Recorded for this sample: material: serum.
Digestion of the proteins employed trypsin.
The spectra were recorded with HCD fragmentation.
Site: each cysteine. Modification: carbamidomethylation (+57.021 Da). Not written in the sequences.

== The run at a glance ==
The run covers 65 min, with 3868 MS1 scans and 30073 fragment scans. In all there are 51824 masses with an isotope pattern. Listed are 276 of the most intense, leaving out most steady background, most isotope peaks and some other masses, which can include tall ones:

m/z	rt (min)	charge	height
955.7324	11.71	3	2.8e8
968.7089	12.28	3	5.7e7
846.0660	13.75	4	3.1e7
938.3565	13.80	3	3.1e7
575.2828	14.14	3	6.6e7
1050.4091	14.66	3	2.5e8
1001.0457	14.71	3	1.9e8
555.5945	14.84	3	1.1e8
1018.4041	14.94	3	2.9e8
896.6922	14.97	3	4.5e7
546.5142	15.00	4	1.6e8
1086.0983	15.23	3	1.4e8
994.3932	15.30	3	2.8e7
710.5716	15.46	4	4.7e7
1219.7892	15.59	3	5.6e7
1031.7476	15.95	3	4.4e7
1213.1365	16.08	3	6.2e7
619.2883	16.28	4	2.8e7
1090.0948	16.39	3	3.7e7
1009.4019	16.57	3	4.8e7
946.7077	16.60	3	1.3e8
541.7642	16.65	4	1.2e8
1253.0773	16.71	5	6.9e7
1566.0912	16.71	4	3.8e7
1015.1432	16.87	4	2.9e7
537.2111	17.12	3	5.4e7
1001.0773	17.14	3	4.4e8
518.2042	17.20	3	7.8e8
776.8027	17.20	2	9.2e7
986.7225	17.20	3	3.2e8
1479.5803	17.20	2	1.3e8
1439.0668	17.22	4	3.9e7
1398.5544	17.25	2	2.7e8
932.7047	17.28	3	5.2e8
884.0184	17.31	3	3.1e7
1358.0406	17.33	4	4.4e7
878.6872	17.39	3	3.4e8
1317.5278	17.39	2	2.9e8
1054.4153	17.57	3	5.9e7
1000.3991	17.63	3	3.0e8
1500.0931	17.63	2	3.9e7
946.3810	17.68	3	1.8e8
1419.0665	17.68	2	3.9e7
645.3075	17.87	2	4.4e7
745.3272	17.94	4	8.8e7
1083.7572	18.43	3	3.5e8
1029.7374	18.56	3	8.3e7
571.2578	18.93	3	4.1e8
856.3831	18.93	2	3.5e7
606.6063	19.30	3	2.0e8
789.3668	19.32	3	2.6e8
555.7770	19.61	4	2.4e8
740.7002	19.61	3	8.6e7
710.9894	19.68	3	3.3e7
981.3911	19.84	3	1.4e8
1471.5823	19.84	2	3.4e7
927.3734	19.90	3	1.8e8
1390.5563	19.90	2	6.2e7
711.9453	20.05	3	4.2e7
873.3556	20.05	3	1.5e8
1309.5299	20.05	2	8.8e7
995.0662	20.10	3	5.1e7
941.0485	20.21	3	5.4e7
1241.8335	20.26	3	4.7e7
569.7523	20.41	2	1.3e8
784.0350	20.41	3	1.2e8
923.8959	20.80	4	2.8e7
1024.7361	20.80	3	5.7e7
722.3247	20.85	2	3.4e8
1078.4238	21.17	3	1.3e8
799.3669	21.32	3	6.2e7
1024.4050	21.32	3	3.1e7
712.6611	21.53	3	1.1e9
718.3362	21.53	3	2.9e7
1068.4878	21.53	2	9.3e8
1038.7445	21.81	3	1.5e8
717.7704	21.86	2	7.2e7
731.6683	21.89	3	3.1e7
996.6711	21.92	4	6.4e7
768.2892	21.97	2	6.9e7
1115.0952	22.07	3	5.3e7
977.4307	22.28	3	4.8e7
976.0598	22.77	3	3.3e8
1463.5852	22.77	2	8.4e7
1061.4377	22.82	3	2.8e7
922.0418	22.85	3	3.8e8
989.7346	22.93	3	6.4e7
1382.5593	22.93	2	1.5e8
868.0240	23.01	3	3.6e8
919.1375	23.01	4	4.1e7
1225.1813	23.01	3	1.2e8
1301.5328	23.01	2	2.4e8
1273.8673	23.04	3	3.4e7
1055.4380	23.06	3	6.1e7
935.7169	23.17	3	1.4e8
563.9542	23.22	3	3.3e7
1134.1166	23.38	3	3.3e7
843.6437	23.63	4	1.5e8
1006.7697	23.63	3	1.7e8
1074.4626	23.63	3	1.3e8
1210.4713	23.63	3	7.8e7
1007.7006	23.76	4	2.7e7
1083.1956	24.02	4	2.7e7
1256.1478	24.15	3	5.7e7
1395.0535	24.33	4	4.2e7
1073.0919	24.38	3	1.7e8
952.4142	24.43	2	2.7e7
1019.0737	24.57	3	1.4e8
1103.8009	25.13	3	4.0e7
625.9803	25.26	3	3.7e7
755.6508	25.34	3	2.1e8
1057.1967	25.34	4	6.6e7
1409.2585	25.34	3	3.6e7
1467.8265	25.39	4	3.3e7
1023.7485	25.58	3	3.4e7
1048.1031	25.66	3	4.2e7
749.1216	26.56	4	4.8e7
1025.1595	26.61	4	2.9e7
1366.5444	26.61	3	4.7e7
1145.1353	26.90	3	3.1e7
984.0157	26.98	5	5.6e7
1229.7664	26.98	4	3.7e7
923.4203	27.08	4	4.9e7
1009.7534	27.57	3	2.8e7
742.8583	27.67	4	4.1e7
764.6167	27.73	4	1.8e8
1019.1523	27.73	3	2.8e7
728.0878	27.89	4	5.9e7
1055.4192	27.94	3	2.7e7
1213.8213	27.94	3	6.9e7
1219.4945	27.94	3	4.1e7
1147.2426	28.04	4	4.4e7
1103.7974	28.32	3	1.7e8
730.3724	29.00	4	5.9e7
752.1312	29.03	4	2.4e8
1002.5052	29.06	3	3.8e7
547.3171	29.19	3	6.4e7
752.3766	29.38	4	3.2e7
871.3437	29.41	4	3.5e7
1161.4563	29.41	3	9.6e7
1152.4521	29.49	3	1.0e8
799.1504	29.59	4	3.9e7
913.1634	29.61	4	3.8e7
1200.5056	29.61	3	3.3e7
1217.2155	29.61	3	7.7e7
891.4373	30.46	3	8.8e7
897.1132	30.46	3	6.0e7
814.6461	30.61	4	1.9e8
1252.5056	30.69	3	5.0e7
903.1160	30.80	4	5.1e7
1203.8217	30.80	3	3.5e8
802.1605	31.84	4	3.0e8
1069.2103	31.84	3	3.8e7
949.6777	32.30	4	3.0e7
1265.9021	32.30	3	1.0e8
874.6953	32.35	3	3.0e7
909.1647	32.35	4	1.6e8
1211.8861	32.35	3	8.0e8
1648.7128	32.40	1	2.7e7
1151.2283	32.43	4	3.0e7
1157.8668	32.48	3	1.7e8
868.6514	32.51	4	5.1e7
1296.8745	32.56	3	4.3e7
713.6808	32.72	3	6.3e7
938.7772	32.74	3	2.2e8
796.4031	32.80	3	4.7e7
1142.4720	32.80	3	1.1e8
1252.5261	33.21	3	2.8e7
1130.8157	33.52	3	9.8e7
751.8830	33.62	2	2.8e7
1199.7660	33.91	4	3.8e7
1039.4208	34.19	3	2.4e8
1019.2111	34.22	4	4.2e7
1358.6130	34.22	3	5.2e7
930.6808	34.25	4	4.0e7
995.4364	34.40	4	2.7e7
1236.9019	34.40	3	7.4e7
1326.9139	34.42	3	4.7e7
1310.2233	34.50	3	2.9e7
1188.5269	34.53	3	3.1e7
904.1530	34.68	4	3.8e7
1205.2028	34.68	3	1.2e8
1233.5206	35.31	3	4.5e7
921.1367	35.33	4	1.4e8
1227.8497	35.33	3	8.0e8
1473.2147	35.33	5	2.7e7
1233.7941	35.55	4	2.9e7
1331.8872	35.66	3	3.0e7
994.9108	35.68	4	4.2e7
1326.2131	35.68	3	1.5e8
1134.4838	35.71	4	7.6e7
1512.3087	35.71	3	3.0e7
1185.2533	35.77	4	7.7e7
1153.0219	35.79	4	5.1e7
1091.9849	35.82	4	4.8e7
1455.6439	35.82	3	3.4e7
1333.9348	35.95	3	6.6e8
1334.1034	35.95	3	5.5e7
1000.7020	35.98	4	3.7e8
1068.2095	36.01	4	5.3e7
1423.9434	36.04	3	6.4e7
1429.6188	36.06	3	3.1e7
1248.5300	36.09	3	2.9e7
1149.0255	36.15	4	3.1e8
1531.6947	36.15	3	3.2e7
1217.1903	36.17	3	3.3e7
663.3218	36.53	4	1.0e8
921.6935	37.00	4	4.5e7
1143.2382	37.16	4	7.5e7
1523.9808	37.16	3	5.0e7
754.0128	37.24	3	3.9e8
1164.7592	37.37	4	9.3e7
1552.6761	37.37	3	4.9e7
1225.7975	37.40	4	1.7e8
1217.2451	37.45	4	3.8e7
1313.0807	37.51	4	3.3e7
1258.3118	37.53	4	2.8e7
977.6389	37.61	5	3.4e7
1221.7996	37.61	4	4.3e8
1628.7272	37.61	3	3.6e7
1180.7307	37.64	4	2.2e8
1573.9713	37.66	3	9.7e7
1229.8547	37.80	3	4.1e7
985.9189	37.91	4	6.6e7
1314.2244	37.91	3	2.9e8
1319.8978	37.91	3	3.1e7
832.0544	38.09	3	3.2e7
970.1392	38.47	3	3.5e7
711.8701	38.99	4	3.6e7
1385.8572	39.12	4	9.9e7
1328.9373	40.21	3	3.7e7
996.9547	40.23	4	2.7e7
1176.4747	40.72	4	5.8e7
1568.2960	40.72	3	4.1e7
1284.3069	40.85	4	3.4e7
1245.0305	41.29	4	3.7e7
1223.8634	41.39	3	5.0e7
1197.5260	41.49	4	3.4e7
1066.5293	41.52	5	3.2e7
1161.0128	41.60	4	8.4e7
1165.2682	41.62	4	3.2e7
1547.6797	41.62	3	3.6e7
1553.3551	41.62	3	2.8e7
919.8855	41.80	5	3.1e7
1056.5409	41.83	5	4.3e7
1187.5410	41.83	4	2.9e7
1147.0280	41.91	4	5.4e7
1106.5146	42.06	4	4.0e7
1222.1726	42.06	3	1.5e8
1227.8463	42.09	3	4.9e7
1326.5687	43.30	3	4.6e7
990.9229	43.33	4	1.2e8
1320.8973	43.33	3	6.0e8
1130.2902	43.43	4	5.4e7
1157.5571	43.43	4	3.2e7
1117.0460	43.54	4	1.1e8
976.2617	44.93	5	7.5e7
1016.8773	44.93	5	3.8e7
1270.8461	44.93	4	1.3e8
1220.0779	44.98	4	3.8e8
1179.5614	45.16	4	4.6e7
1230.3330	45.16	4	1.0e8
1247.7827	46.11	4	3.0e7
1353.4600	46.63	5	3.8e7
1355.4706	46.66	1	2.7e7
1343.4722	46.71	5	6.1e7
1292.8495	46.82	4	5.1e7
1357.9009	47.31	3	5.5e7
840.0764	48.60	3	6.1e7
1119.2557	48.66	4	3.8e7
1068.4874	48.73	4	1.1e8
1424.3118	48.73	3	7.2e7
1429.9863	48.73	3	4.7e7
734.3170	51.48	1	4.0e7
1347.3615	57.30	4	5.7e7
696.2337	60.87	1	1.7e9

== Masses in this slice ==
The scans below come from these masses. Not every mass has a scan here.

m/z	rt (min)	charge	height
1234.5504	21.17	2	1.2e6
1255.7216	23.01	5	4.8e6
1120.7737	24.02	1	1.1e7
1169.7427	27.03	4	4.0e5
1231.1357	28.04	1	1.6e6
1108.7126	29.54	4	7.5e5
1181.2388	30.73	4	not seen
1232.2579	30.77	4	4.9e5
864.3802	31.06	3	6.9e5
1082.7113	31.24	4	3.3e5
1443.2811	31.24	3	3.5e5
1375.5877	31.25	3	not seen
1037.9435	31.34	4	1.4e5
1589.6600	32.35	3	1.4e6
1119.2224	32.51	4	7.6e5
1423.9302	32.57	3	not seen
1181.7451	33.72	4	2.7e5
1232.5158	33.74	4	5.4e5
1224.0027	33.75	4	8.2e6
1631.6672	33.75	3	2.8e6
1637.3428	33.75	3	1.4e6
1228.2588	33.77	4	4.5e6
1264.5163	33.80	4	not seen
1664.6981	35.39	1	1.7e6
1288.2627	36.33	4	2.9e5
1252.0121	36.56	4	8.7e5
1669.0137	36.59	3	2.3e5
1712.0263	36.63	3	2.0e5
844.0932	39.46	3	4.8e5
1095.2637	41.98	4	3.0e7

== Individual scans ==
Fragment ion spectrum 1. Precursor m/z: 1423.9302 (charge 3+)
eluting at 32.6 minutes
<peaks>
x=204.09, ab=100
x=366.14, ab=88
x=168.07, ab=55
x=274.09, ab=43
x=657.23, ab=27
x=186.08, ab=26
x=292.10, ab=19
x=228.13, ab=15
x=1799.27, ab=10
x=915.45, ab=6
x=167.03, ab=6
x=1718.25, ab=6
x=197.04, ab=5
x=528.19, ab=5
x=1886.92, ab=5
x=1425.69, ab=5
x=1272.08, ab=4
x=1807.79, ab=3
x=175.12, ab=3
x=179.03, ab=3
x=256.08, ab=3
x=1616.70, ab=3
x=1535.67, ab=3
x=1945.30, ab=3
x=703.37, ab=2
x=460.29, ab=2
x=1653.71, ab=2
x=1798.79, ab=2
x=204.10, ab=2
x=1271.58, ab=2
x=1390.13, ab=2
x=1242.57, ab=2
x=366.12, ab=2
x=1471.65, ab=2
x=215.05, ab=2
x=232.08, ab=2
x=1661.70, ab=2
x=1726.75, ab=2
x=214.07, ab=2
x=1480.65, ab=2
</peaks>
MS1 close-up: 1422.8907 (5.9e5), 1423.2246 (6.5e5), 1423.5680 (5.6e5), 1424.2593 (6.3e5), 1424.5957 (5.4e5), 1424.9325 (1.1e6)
Peptide: no confident match

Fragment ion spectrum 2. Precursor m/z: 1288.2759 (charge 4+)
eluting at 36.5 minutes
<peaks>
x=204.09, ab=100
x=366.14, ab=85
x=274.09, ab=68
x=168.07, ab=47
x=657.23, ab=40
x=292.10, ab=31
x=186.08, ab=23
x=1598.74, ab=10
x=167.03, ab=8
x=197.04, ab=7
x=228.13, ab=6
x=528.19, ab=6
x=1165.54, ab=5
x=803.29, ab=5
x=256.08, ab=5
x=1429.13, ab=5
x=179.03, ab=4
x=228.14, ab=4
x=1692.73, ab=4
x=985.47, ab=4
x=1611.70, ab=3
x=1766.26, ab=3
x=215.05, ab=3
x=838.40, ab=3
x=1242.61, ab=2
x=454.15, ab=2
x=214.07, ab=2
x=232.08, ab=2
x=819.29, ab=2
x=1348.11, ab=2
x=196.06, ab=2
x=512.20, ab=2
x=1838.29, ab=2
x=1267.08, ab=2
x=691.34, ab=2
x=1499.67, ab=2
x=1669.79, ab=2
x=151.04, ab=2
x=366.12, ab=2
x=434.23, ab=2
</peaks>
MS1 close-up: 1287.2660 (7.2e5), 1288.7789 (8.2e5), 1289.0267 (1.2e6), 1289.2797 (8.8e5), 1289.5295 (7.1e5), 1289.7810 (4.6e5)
Peptide: ENLTAPGSDSAVFFEQGTTR with an N-glycan of about 3023 Da, composition not settled
ID confidence: 90%
Close rivals: n/a
Fragment matches: {"ox HexNAc": 204.09, "ox HexHexNAc": 366.14, "ox NeuAc-H2O": 274.09, "ox HexNAc-2H2O": 168.07, "ox HexHexNAcNeuAc": 657.23, "ox NeuAc": 292.10, "ox HexNAc-H2O": 186.08, "y15": 1598.74, "ox Hex2HexNAc": 528.19, "Y1(2+)": 1165.54, "Y4(2+)": 1429.13, "y8": 985.47, "y7": 838.40, "y11": 1242.61, "Y3(2+)": 1348.11, "Y2(2+)": 1267.08, "y6": 691.34, "y16": 1669.79, "y4": 434.23}

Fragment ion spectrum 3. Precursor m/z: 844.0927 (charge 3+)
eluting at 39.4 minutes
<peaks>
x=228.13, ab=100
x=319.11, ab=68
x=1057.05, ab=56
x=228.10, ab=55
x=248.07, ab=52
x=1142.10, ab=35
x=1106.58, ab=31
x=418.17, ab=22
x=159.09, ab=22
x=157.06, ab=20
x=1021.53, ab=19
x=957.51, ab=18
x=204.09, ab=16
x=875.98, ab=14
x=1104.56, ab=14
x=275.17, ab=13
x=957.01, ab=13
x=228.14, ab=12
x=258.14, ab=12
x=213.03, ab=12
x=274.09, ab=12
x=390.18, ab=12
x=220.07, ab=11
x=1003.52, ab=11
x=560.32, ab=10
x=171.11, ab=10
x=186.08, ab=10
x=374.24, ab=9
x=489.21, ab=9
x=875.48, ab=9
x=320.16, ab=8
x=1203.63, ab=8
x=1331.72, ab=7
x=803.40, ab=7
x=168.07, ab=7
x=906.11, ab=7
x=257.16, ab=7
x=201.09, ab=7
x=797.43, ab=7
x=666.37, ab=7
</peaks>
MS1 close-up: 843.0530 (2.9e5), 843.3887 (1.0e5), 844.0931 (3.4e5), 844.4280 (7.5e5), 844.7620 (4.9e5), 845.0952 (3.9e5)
Peptide: SCAVAEYGVYVKVTSIQDWVQK
ID confidence: 99%
Close rivals: n/a
Fragment matches: {"b3": 319.11, "y18(2+)": 1057.05, "b2": 248.07, "y20(2+)": 1142.10, "y19(2+)": 1106.58, "b4": 418.17, "immonium W": 159.09, "y17(2+)": 1021.53, "y16(2+) 13C": 957.51, "y15(2+) 13C": 875.98, "y9": 1104.56, "y2": 275.17, "y16(2+)": 957.01, "y2-NH3": 258.14, "a4": 390.18, "a2": 220.07, "y8": 1003.52, "y4": 560.32, "internal AV": 171.11, "y3": 374.24, "b5": 489.21, "y15(2+)": 875.48, "internal YGV": 320.16, "y10": 1203.63, "y11": 1331.72, "y6": 803.40, "y2-H2O": 257.16, "internal AE": 201.09, "y13(2+)": 797.43, "y11(2+)": 666.37}

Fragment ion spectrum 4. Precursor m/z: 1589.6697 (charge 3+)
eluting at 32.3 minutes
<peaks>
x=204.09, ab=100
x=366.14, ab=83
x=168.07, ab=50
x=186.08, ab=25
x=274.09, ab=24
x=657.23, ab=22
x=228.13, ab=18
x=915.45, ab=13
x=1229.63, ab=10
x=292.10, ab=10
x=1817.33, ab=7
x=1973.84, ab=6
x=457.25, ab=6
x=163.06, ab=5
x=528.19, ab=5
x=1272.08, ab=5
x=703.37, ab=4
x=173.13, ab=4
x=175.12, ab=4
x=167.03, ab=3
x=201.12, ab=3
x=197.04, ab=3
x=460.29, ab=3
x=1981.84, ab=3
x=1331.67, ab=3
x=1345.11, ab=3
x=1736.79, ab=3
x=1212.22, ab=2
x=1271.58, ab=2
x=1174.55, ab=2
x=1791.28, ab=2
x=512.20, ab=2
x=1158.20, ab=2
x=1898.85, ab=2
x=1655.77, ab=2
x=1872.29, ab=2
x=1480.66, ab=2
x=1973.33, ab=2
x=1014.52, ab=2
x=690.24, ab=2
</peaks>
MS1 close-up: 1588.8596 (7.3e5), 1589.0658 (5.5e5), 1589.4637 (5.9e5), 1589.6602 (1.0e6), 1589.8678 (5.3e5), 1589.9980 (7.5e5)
Peptide: not identified

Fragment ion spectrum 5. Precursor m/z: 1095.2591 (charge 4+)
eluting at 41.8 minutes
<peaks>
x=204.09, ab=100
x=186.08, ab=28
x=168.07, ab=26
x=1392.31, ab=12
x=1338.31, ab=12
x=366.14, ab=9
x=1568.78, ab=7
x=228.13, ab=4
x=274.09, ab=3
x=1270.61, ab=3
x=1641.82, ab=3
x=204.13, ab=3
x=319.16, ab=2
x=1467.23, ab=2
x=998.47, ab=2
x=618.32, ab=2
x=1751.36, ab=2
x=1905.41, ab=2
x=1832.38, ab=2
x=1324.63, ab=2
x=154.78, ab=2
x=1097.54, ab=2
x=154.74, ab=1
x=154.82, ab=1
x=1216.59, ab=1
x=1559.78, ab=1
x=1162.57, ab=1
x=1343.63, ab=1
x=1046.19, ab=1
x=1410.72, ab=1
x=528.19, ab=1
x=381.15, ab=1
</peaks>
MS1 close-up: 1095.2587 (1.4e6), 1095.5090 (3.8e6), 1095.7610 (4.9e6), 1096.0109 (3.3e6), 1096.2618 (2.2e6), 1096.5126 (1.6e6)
Peptide: unknown

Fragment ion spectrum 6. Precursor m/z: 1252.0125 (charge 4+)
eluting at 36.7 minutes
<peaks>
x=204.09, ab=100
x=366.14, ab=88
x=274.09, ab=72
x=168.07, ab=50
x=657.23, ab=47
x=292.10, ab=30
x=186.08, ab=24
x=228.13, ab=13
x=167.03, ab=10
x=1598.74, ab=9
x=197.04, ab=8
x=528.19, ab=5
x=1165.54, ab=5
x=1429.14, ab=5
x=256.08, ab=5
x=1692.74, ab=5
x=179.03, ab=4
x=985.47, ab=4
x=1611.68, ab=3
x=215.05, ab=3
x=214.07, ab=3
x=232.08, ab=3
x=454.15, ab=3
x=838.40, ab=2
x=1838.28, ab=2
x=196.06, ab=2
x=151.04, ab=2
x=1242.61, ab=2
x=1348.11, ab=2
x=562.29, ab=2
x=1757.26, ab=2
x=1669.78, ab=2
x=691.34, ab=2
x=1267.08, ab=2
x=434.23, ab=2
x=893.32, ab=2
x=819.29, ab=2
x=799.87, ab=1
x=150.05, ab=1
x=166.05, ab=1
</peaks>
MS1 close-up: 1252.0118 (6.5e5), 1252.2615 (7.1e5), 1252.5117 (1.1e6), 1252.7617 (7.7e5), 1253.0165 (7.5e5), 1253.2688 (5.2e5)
Peptide: ENLTAPGSDSAVFFEQGTTR plus an N-glycan near 2878 Da; its composition is open
ID confidence: 90%
Close rivals: n/a
Fragment matches: {"ox HexNAc": 204.09, "ox HexHexNAc": 366.14, "ox NeuAc-H2O": 274.09, "ox HexNAc-2H2O": 168.07, "ox HexHexNAcNeuAc": 657.23, "ox NeuAc": 292.10, "ox HexNAc-H2O": 186.08, "y15": 1598.74, "ox Hex2HexNAc": 528.19, "Y1(2+)": 1165.54, "Y4(2+)": 1429.14, "y8": 985.47, "y7": 838.40, "y11": 1242.61, "Y3(2+)": 1348.11, "y5": 562.29, "y16": 1669.78, "y6": 691.34, "Y2(2+)": 1267.08, "y4": 434.23, "y15(2+)": 799.87}

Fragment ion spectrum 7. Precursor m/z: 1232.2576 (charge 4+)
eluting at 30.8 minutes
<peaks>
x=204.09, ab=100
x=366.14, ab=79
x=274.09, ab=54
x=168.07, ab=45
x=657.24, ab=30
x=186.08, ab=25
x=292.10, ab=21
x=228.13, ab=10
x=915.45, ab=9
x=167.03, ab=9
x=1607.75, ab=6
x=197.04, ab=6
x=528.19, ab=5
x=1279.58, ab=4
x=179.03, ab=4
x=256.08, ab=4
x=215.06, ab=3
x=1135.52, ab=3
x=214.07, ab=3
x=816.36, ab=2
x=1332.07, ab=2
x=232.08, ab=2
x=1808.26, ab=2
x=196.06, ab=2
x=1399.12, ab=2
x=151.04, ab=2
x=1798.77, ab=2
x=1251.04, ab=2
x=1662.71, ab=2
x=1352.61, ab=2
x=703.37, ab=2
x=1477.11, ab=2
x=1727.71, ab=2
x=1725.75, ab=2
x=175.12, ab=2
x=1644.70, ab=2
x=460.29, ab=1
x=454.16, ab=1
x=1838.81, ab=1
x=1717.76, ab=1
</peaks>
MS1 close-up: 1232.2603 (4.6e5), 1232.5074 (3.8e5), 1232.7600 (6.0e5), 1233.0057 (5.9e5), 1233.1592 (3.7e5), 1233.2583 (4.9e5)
Peptide: GLTFQQNASSM(ox)CVPDQDTAIR plus an N-glycan near 2571 Da; its composition is open
ID confidence: 90%
Close rivals: n/a
Fragment matches: {"ox HexNAc": 204.09, "ox HexHexNAc": 366.14, "ox NeuAc-H2O": 274.09, "ox HexNAc-2H2O": 168.07, "ox HexHexNAcNeuAc": 657.24, "ox HexNAc-H2O": 186.08, "ox NeuAc": 292.10, "y8": 915.45, "ox Hex2HexNAc": 528.19, "Y1(2+)": 1279.58, "y15-H2O": 1662.71, "Y1+Fuc(2+)": 1352.61, "y6": 703.37, "y1": 175.12, "y4": 460.29}

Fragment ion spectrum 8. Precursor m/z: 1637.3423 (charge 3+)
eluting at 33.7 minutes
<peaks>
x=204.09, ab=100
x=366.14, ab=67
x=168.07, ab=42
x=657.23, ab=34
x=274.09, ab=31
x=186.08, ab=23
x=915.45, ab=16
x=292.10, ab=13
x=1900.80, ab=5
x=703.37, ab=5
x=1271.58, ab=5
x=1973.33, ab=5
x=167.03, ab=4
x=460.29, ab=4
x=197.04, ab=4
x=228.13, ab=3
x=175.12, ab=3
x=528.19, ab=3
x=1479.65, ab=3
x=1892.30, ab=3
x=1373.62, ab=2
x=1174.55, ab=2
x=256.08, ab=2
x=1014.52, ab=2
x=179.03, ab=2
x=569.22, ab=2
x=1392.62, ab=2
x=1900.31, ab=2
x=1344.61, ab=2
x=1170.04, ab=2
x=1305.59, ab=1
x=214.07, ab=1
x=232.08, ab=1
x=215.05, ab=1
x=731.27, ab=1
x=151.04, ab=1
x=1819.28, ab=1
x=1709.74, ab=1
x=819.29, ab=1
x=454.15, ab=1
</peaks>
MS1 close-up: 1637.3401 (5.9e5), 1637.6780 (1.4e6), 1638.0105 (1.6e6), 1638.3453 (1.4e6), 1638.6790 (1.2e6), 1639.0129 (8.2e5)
Peptide: GLTFQQNASSMCVPDQDTAIR plus an N-glycan near 2571 Da; its composition is open
ID confidence: 90%
Close rivals: n/a
Fragment matches: {"ox HexNAc": 204.09, "ox HexHexNAc": 366.14, "ox HexNAc-2H2O": 168.07, "ox HexHexNAcNeuAc": 657.23, "ox NeuAc-H2O": 274.09, "ox HexNAc-H2O": 186.08, "y8": 915.45, "ox NeuAc": 292.10, "y6": 703.37, "Y1(2+)": 1271.58, "y4": 460.29, "y1": 175.12, "ox Hex2HexNAc": 528.19, "y13": 1479.65, "y10": 1174.55, "y9": 1014.52, "y12": 1392.62, "Y1+Fuc(2+)": 1344.61, "Y0(2+)": 1170.04, "y11": 1305.59}

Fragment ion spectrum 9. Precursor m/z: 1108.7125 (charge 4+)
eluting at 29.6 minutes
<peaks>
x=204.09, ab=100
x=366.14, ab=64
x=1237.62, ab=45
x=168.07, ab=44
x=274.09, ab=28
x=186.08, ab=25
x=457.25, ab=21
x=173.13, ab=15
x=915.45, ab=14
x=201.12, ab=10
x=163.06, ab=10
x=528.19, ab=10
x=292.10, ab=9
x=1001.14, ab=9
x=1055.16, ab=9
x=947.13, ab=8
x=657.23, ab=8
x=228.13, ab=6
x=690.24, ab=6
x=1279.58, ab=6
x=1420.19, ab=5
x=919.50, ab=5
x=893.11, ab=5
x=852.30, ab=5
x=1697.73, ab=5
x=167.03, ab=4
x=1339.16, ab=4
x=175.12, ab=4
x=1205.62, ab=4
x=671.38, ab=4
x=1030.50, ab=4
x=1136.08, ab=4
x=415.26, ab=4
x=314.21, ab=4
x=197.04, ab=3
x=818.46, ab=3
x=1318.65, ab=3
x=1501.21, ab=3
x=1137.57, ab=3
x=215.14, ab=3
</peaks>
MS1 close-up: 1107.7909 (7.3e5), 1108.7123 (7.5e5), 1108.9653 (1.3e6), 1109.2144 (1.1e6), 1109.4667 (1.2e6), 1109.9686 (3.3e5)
Peptide: unassigned

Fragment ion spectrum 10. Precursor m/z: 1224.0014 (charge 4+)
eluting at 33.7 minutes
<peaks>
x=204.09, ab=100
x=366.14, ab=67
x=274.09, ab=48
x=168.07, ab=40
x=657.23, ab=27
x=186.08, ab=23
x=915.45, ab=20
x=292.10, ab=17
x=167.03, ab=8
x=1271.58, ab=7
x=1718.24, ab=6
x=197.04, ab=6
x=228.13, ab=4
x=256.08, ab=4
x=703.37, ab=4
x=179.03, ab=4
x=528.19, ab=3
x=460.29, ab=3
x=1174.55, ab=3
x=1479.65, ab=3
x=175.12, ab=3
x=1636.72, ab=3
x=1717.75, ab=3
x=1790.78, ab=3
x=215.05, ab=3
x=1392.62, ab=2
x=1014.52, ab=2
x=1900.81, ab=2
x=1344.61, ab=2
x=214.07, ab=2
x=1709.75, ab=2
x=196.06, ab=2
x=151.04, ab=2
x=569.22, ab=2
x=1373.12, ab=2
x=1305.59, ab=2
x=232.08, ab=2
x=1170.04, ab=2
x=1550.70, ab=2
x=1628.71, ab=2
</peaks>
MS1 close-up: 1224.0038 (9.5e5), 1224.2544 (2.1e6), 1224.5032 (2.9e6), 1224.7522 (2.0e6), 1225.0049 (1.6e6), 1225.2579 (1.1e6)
Peptide: GLTFQQN(HexNAc5Hex5Fuc1NeuAc2)ASSMCVPDQDTAIR
ID confidence: 90%
Close rivals: n/a
Fragment matches: {"ox HexNAc": 204.09, "ox HexHexNAc": 366.14, "ox NeuAc-H2O": 274.09, "ox HexNAc-2H2O": 168.07, "ox HexHexNAcNeuAc": 657.23, "ox HexNAc-H2O": 186.08, "y8": 915.45, "ox NeuAc": 292.10, "Y1(2+)": 1271.58, "y6": 703.37, "ox Hex2HexNAc": 528.19, "y4": 460.29, "y10": 1174.55, "y13": 1479.65, "y1": 175.12, "b15": 1636.72, "y12": 1392.62, "y9": 1014.52, "Y1+Fuc(2+)": 1344.61, "Y2(2+)": 1373.12, "y11": 1305.59, "Y0(2+)": 1170.04, "y14": 1550.70}

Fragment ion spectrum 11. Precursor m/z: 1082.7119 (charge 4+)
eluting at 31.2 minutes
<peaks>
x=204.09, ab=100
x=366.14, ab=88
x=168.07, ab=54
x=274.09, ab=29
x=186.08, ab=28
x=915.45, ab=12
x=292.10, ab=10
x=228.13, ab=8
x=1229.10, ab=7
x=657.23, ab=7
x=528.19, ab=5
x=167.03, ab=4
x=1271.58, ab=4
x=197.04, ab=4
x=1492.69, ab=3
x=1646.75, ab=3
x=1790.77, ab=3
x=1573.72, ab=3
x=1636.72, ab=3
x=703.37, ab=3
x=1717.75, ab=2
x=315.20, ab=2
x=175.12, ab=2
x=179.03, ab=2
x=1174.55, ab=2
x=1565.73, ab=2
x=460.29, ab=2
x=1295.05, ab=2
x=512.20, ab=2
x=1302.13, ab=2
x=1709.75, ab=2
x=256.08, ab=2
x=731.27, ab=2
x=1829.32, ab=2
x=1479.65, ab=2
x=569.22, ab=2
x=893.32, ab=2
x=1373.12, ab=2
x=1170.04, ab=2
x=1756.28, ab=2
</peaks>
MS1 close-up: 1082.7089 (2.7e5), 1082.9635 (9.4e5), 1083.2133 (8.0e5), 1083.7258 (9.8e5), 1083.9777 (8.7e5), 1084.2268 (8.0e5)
Peptide: GLTFQQNASSMCVPDQDTAIR with an N-glycan of about 1988 Da, composition not settled, taking the precursor as the M+1 isotope peak
ID confidence: 90%
Close rivals: n/a
Fragment matches: {"ox HexNAc": 204.09, "ox HexHexNAc": 366.14, "ox HexNAc-2H2O": 168.07, "ox HexNAc-H2O": 186.08, "y8": 915.45, "ox Hex2HexNAc": 528.19, "Y1(2+)": 1271.58, "b15": 1636.72, "y6": 703.37, "y1": 175.12, "y10": 1174.55, "y4": 460.29, "y13": 1479.65, "Y2(2+)": 1373.12, "Y0(2+)": 1170.04}

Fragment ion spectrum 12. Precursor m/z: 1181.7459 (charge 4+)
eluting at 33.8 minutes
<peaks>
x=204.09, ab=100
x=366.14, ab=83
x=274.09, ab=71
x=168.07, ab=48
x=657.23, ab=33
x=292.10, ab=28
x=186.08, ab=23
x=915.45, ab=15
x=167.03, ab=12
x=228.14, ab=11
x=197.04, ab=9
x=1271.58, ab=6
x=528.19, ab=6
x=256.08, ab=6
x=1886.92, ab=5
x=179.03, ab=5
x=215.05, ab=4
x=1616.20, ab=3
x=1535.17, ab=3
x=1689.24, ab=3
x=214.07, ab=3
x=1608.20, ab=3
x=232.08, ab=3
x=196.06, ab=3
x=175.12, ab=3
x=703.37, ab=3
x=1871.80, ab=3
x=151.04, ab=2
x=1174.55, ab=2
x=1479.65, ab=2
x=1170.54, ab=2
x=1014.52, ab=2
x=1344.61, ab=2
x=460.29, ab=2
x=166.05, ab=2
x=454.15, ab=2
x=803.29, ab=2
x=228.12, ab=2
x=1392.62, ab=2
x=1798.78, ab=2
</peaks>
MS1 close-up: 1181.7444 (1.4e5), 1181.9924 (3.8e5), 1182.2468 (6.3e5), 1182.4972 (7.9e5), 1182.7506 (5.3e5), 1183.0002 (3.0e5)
Peptide: GLTFQQNASSMCVPDQDTAIR, glycosylated (about 2385 Da of glycan, composition uncertain)
ID confidence: 90%
Close rivals: n/a
Fragment matches: {"ox HexNAc": 204.09, "ox HexHexNAc": 366.14, "ox HexNAc-2H2O": 168.07, "ox HexNAc-H2O": 186.08, "y8": 915.45, "Y1(2+)": 1271.58, "ox Hex2HexNAc": 528.19, "Y5(2+)": 1616.20, "Y4(2+)": 1535.17, "y1": 175.12, "y6": 703.37, "y10": 1174.55, "y13": 1479.65, "y9": 1014.52, "Y1+Fuc(2+)": 1344.61, "y4": 460.29, "y12": 1392.62}

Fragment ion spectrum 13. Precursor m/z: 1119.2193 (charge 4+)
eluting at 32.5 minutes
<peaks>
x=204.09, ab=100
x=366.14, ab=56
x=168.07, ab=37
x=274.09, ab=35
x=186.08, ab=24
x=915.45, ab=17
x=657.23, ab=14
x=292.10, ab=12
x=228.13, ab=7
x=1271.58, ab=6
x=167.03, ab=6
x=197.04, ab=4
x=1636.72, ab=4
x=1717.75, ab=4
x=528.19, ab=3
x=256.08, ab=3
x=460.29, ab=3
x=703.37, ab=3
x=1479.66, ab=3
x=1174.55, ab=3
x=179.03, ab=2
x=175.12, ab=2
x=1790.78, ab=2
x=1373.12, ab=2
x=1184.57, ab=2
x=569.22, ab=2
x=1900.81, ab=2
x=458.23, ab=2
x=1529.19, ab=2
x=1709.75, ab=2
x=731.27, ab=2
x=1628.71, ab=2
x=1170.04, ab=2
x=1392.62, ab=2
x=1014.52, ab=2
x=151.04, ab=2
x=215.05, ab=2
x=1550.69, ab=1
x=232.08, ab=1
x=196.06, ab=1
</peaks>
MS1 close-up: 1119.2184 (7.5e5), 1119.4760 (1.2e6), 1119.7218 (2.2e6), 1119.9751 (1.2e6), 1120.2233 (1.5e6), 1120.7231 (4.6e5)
Peptide: GLTFQQNASSMCVPDQDTAIR, glycosylated (about 2134 Da of glycan, composition uncertain), taking the precursor as the M+1 isotope peak
ID confidence: 90%
Close rivals: n/a
Fragment matches: {"ox HexNAc": 204.09, "ox HexHexNAc": 366.14, "ox HexNAc-2H2O": 168.07, "ox HexNAc-H2O": 186.08, "y8": 915.45, "Y1(2+)": 1271.58, "b15": 1636.72, "ox Hex2HexNAc": 528.19, "y4": 460.29, "y6": 703.37, "y13": 1479.66, "y10": 1174.55, "y1": 175.12, "Y2(2+)": 1373.12, "y8(2+)": 458.23, "Y0(2+)": 1170.04, "y12": 1392.62, "y9": 1014.52, "y14": 1550.69}

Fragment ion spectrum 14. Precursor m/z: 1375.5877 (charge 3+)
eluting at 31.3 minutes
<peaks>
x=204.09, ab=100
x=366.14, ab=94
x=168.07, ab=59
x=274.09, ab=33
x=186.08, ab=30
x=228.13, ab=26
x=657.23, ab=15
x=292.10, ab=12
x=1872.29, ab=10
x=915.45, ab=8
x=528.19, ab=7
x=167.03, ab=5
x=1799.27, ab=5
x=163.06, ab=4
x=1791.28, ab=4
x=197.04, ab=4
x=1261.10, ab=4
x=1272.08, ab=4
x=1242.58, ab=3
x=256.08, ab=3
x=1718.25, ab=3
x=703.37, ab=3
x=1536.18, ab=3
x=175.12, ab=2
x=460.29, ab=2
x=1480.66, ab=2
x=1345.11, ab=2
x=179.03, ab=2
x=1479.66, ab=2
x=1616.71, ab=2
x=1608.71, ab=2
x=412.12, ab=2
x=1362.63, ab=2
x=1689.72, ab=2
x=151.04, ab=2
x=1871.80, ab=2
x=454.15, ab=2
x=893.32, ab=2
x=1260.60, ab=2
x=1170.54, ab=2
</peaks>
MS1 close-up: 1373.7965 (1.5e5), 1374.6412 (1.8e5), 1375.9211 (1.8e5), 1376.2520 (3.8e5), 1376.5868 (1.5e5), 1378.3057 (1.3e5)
Peptide: no reliable match

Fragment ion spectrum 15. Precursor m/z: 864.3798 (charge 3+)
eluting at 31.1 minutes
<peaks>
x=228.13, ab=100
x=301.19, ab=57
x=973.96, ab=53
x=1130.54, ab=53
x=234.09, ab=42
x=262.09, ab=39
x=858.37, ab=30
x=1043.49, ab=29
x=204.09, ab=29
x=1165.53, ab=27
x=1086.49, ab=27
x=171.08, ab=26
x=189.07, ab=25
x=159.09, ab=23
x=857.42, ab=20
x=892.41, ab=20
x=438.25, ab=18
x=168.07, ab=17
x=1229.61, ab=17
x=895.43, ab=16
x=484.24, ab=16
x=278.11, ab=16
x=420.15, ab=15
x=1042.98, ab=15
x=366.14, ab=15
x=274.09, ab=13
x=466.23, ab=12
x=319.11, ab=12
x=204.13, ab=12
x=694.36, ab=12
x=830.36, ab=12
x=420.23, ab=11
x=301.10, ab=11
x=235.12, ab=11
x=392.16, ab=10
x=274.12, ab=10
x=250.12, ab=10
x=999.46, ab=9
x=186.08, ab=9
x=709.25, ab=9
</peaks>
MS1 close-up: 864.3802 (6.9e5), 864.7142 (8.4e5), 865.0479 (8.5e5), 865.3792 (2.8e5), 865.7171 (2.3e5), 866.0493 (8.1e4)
Peptide: CTGTSSDVGGYNYVSWYQQHPGK
ID confidence: 99%
Close rivals: n/a
Fragment matches: {"y3": 301.19, "y9": 1130.54, "a2": 234.09, "b2": 262.09, "y21(2+)": 1165.53, "y19(2+)": 1086.49, "immonium W": 159.09, "y7": 857.42, "y15(2+)": 892.41, "y4": 438.25, "y10": 1229.61, "internal YN": 278.11, "b4": 420.15, "y18(2+)": 1042.98, "b3": 319.11, "y2": 204.13, "y6": 694.36, "y4-H2O": 420.23, "b3-H2O": 301.10, "internal HP": 235.12, "a4": 392.16, "internal SW": 274.12, "internal YN-CO": 250.12, "y17(2+)": 999.46, "b7": 709.25}

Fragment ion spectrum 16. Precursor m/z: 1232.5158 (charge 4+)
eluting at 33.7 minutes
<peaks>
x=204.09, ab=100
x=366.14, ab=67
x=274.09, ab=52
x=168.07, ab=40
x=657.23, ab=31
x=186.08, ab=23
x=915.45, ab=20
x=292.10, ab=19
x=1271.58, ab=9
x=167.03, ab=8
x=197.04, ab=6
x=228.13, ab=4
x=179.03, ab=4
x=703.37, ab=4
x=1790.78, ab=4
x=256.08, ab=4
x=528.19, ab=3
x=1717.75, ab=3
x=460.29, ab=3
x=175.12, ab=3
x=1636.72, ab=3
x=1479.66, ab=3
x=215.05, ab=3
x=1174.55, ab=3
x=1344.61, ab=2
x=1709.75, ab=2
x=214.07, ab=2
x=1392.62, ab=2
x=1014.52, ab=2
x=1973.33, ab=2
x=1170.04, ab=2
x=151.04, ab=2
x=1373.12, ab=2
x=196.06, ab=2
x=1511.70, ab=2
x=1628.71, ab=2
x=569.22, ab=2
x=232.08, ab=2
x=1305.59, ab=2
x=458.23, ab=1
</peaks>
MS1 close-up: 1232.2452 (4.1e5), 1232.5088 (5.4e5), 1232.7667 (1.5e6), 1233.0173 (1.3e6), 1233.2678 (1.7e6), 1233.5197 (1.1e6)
Peptide: GLTFQQNASSMCVPDQDTAIR, glycosylated (about 2588 Da of glycan, composition uncertain)
ID confidence: 90%
Close rivals: n/a
Fragment matches: {"ox HexNAc": 204.09, "ox HexHexNAc": 366.14, "ox HexNAc-2H2O": 168.07, "ox HexNAc-H2O": 186.08, "y8": 915.45, "Y1(2+)": 1271.58, "y6": 703.37, "ox Hex2HexNAc": 528.19, "y4": 460.29, "y1": 175.12, "b15": 1636.72, "y13": 1479.66, "y10": 1174.55, "Y1+Fuc(2+)": 1344.61, "y12": 1392.62, "y9": 1014.52, "Y0(2+)": 1170.04, "Y2(2+)": 1373.12, "y11": 1305.59, "y8(2+)": 458.23}

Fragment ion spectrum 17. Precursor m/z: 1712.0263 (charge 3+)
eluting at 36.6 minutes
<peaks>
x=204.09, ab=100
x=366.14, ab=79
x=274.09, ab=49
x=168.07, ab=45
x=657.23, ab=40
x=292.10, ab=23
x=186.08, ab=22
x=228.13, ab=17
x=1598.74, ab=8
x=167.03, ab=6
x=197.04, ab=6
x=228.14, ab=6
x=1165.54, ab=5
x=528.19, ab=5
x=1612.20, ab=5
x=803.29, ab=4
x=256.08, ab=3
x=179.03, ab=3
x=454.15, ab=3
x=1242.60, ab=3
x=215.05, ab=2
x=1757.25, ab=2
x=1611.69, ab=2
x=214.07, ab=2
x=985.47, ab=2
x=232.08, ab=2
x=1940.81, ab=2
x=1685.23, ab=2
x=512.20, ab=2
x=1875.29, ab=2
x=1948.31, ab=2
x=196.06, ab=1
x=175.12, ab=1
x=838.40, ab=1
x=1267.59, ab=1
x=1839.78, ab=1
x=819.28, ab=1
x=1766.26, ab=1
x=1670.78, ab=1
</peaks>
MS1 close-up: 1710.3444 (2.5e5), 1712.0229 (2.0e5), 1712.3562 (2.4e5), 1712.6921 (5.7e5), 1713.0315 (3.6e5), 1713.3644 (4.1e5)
Peptide: unidentified

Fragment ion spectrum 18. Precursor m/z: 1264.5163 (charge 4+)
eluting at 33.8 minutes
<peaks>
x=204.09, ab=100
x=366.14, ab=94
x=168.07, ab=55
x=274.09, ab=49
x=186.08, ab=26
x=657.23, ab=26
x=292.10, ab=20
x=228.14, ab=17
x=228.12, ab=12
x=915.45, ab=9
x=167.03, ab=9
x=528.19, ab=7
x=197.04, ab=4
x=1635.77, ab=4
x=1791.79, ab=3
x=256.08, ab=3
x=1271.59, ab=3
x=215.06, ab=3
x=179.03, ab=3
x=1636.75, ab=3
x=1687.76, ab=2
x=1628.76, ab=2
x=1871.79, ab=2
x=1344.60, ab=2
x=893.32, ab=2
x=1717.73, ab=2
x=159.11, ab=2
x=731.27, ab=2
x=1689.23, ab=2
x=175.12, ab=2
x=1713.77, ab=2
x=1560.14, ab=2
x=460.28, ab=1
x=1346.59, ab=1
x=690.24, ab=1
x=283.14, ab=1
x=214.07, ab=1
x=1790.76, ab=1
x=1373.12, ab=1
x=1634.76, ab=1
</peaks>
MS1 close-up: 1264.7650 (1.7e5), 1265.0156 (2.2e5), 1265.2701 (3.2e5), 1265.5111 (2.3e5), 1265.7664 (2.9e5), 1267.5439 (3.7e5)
Peptide: unidentified

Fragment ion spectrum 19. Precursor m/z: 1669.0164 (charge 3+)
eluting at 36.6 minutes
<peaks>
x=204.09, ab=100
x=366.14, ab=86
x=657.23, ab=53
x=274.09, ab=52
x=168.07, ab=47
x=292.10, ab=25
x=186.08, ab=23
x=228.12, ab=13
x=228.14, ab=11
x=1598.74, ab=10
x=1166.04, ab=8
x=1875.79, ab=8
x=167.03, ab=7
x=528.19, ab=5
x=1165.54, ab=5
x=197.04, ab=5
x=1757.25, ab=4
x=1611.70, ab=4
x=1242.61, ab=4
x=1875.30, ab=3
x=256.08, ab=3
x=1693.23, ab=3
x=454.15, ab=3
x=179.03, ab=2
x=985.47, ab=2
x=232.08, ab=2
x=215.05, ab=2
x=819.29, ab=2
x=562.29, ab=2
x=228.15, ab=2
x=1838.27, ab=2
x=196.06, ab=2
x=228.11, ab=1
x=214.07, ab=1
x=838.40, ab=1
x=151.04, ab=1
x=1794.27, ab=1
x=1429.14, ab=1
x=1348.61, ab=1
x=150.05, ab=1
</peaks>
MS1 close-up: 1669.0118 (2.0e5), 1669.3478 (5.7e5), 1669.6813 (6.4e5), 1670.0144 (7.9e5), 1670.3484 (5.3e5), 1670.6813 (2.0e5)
Peptide: ENLTAPGSDSAVFFEQGTTR, glycosylated (about 2878 Da of glycan, composition uncertain)
ID confidence: 90%
Close rivals: n/a
Fragment matches: {"ox HexNAc": 204.09, "ox HexHexNAc": 366.14, "ox HexHexNAcNeuAc": 657.23, "ox NeuAc-H2O": 274.09, "ox HexNAc-2H2O": 168.07, "ox NeuAc": 292.10, "ox HexNAc-H2O": 186.08, "y15": 1598.74, "Y1(2+) 13C": 1166.04, "ox Hex2HexNAc": 528.19, "Y1(2+)": 1165.54, "y11": 1242.61, "y8": 985.47, "y5": 562.29, "y7": 838.40, "Y4(2+)": 1429.14}

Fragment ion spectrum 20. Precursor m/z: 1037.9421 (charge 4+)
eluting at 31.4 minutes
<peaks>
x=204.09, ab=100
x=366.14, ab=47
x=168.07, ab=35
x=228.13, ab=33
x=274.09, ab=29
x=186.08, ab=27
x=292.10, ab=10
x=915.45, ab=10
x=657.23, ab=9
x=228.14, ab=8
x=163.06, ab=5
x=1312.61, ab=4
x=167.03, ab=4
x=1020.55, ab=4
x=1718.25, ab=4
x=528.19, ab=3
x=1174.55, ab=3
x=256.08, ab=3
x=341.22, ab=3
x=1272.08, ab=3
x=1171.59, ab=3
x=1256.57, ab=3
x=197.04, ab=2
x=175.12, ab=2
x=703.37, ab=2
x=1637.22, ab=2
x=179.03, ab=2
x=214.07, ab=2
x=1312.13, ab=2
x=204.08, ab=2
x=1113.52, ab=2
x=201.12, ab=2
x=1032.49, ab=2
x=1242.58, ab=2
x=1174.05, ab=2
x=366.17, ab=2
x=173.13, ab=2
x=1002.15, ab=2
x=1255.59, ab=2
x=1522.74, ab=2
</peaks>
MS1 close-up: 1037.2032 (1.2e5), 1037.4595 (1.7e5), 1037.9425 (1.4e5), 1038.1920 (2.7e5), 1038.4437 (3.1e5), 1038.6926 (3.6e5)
Peptide: none found

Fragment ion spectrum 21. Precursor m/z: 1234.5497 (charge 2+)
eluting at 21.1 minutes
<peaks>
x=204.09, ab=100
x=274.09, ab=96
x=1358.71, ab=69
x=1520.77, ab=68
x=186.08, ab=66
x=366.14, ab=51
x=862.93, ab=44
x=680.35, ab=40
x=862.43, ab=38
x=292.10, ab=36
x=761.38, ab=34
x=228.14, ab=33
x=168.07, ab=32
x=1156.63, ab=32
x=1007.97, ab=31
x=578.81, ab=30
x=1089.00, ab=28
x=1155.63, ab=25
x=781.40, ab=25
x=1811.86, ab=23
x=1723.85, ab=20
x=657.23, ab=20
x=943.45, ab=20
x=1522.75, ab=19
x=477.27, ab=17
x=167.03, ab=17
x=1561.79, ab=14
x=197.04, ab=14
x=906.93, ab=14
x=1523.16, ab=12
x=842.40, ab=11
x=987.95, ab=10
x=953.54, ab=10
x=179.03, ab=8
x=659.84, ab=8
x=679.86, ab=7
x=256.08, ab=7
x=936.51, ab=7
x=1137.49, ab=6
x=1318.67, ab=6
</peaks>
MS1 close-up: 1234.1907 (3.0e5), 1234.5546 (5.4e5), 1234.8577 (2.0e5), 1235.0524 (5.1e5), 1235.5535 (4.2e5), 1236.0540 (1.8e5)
Peptide: none found

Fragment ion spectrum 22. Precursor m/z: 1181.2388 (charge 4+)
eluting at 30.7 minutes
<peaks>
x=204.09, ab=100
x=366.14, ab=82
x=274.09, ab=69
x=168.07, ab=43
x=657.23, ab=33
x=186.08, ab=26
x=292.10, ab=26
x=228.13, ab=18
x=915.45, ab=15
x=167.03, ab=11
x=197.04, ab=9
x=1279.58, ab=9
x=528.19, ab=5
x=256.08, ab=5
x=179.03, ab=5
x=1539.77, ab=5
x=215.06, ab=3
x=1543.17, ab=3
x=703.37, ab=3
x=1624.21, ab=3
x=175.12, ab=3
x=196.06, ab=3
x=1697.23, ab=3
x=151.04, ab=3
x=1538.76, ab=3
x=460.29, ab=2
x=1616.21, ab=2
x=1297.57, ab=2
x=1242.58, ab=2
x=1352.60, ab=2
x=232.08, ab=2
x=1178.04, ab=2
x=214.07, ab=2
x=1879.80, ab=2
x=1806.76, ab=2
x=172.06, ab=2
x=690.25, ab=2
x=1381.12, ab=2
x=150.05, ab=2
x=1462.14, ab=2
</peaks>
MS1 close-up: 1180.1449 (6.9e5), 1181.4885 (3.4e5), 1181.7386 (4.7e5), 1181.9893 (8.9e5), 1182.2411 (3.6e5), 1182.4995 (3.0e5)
Peptide: GLTFQQNASSM(ox)CVPDQDTAIR with an N-glycan of about 2367 Da, composition not settled
ID confidence: 90%
Close rivals: n/a
Fragment matches: {"ox HexNAc": 204.09, "ox HexHexNAc": 366.14, "ox NeuAc-H2O": 274.09, "ox HexNAc-2H2O": 168.07, "ox HexHexNAcNeuAc": 657.23, "ox HexNAc-H2O": 186.08, "ox NeuAc": 292.10, "y8": 915.45, "Y1(2+)": 1279.58, "ox Hex2HexNAc": 528.19, "Y4(2+)": 1543.17, "y6": 703.37, "Y5(2+)": 1624.21, "y1": 175.12, "y4": 460.29, "Y0(2+)": 1178.04, "Y2(2+)": 1381.12, "Y3(2+)": 1462.14}

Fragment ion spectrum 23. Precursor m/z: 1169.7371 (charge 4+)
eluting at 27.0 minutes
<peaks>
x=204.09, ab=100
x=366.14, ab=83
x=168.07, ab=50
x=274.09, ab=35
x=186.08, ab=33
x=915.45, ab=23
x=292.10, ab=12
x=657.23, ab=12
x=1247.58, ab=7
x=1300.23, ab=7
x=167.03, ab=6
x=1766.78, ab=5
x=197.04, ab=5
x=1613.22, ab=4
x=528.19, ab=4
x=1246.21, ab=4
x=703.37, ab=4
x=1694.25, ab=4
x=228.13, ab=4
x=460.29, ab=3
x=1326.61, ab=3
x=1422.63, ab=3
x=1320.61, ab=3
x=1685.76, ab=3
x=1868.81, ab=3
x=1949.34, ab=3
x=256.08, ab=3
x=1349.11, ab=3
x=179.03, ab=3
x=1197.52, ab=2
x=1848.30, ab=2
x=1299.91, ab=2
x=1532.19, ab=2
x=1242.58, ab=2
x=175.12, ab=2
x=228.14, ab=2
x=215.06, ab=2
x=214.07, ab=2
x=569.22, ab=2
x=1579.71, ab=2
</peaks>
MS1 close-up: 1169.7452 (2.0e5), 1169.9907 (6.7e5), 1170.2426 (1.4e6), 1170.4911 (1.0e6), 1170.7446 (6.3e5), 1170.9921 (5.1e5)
Peptide: none found

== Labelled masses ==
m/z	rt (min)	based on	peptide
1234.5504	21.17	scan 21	not assigned
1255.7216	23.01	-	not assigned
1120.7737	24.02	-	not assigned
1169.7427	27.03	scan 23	not assigned
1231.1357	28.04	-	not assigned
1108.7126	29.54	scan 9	not assigned
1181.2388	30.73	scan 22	GLTFQQNASSM(ox)CVPDQDTAIR carrying about 2367 Da of N-glycan of unsettled composition
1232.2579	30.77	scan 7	GLTFQQNASSM(ox)CVPDQDTAIR carrying about 2571 Da of N-glycan of unsettled composition
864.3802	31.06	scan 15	CTGTSSDVGGYNYVSWYQQHPGK
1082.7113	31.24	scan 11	GLTFQQNASSMCVPDQDTAIR plus an N-glycan near 1988 Da; its composition is open, taking the precursor as the M+1 isotope peak
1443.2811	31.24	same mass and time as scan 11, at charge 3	GLTFQQNASSMCVPDQDTAIR with an N-glycan of about 1988 Da, composition not settled, taking the precursor as the M+1 isotope peak
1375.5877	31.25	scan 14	not assigned
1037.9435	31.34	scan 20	not assigned
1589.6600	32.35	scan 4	not assigned
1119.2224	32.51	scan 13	GLTFQQNASSMCVPDQDTAIR carrying about 2134 Da of N-glycan of unsettled composition, taking the precursor as the M+1 isotope peak
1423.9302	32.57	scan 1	not assigned
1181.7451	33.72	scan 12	GLTFQQNASSMCVPDQDTAIR carrying about 2385 Da of N-glycan of unsettled composition
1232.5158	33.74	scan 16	GLTFQQNASSMCVPDQDTAIR, glycosylated (about 2588 Da of glycan, composition uncertain)
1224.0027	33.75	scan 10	GLTFQQN(HexNAc5Hex5Fuc1NeuAc2)ASSMCVPDQDTAIR
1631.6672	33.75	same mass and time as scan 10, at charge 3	GLTFQQN(HexNAc5Hex5Fuc1NeuAc2)ASSMCVPDQDTAIR
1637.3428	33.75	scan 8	GLTFQQNASSMCVPDQDTAIR plus an N-glycan near 2571 Da; its composition is open
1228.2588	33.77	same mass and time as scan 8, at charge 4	GLTFQQNASSMCVPDQDTAIR, glycosylated (about 2571 Da of glycan, composition uncertain)
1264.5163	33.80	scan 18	not assigned
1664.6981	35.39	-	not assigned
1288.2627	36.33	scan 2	ENLTAPGSDSAVFFEQGTTR with an N-glycan of about 3023 Da, composition not settled
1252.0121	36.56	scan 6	ENLTAPGSDSAVFFEQGTTR carrying about 2878 Da of N-glycan of unsettled composition
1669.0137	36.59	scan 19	ENLTAPGSDSAVFFEQGTTR carrying about 2878 Da of N-glycan of unsettled composition
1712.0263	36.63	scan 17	not assigned
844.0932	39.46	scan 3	SCAVAEYGVYVKVTSIQDWVQK
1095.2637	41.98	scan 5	not assigned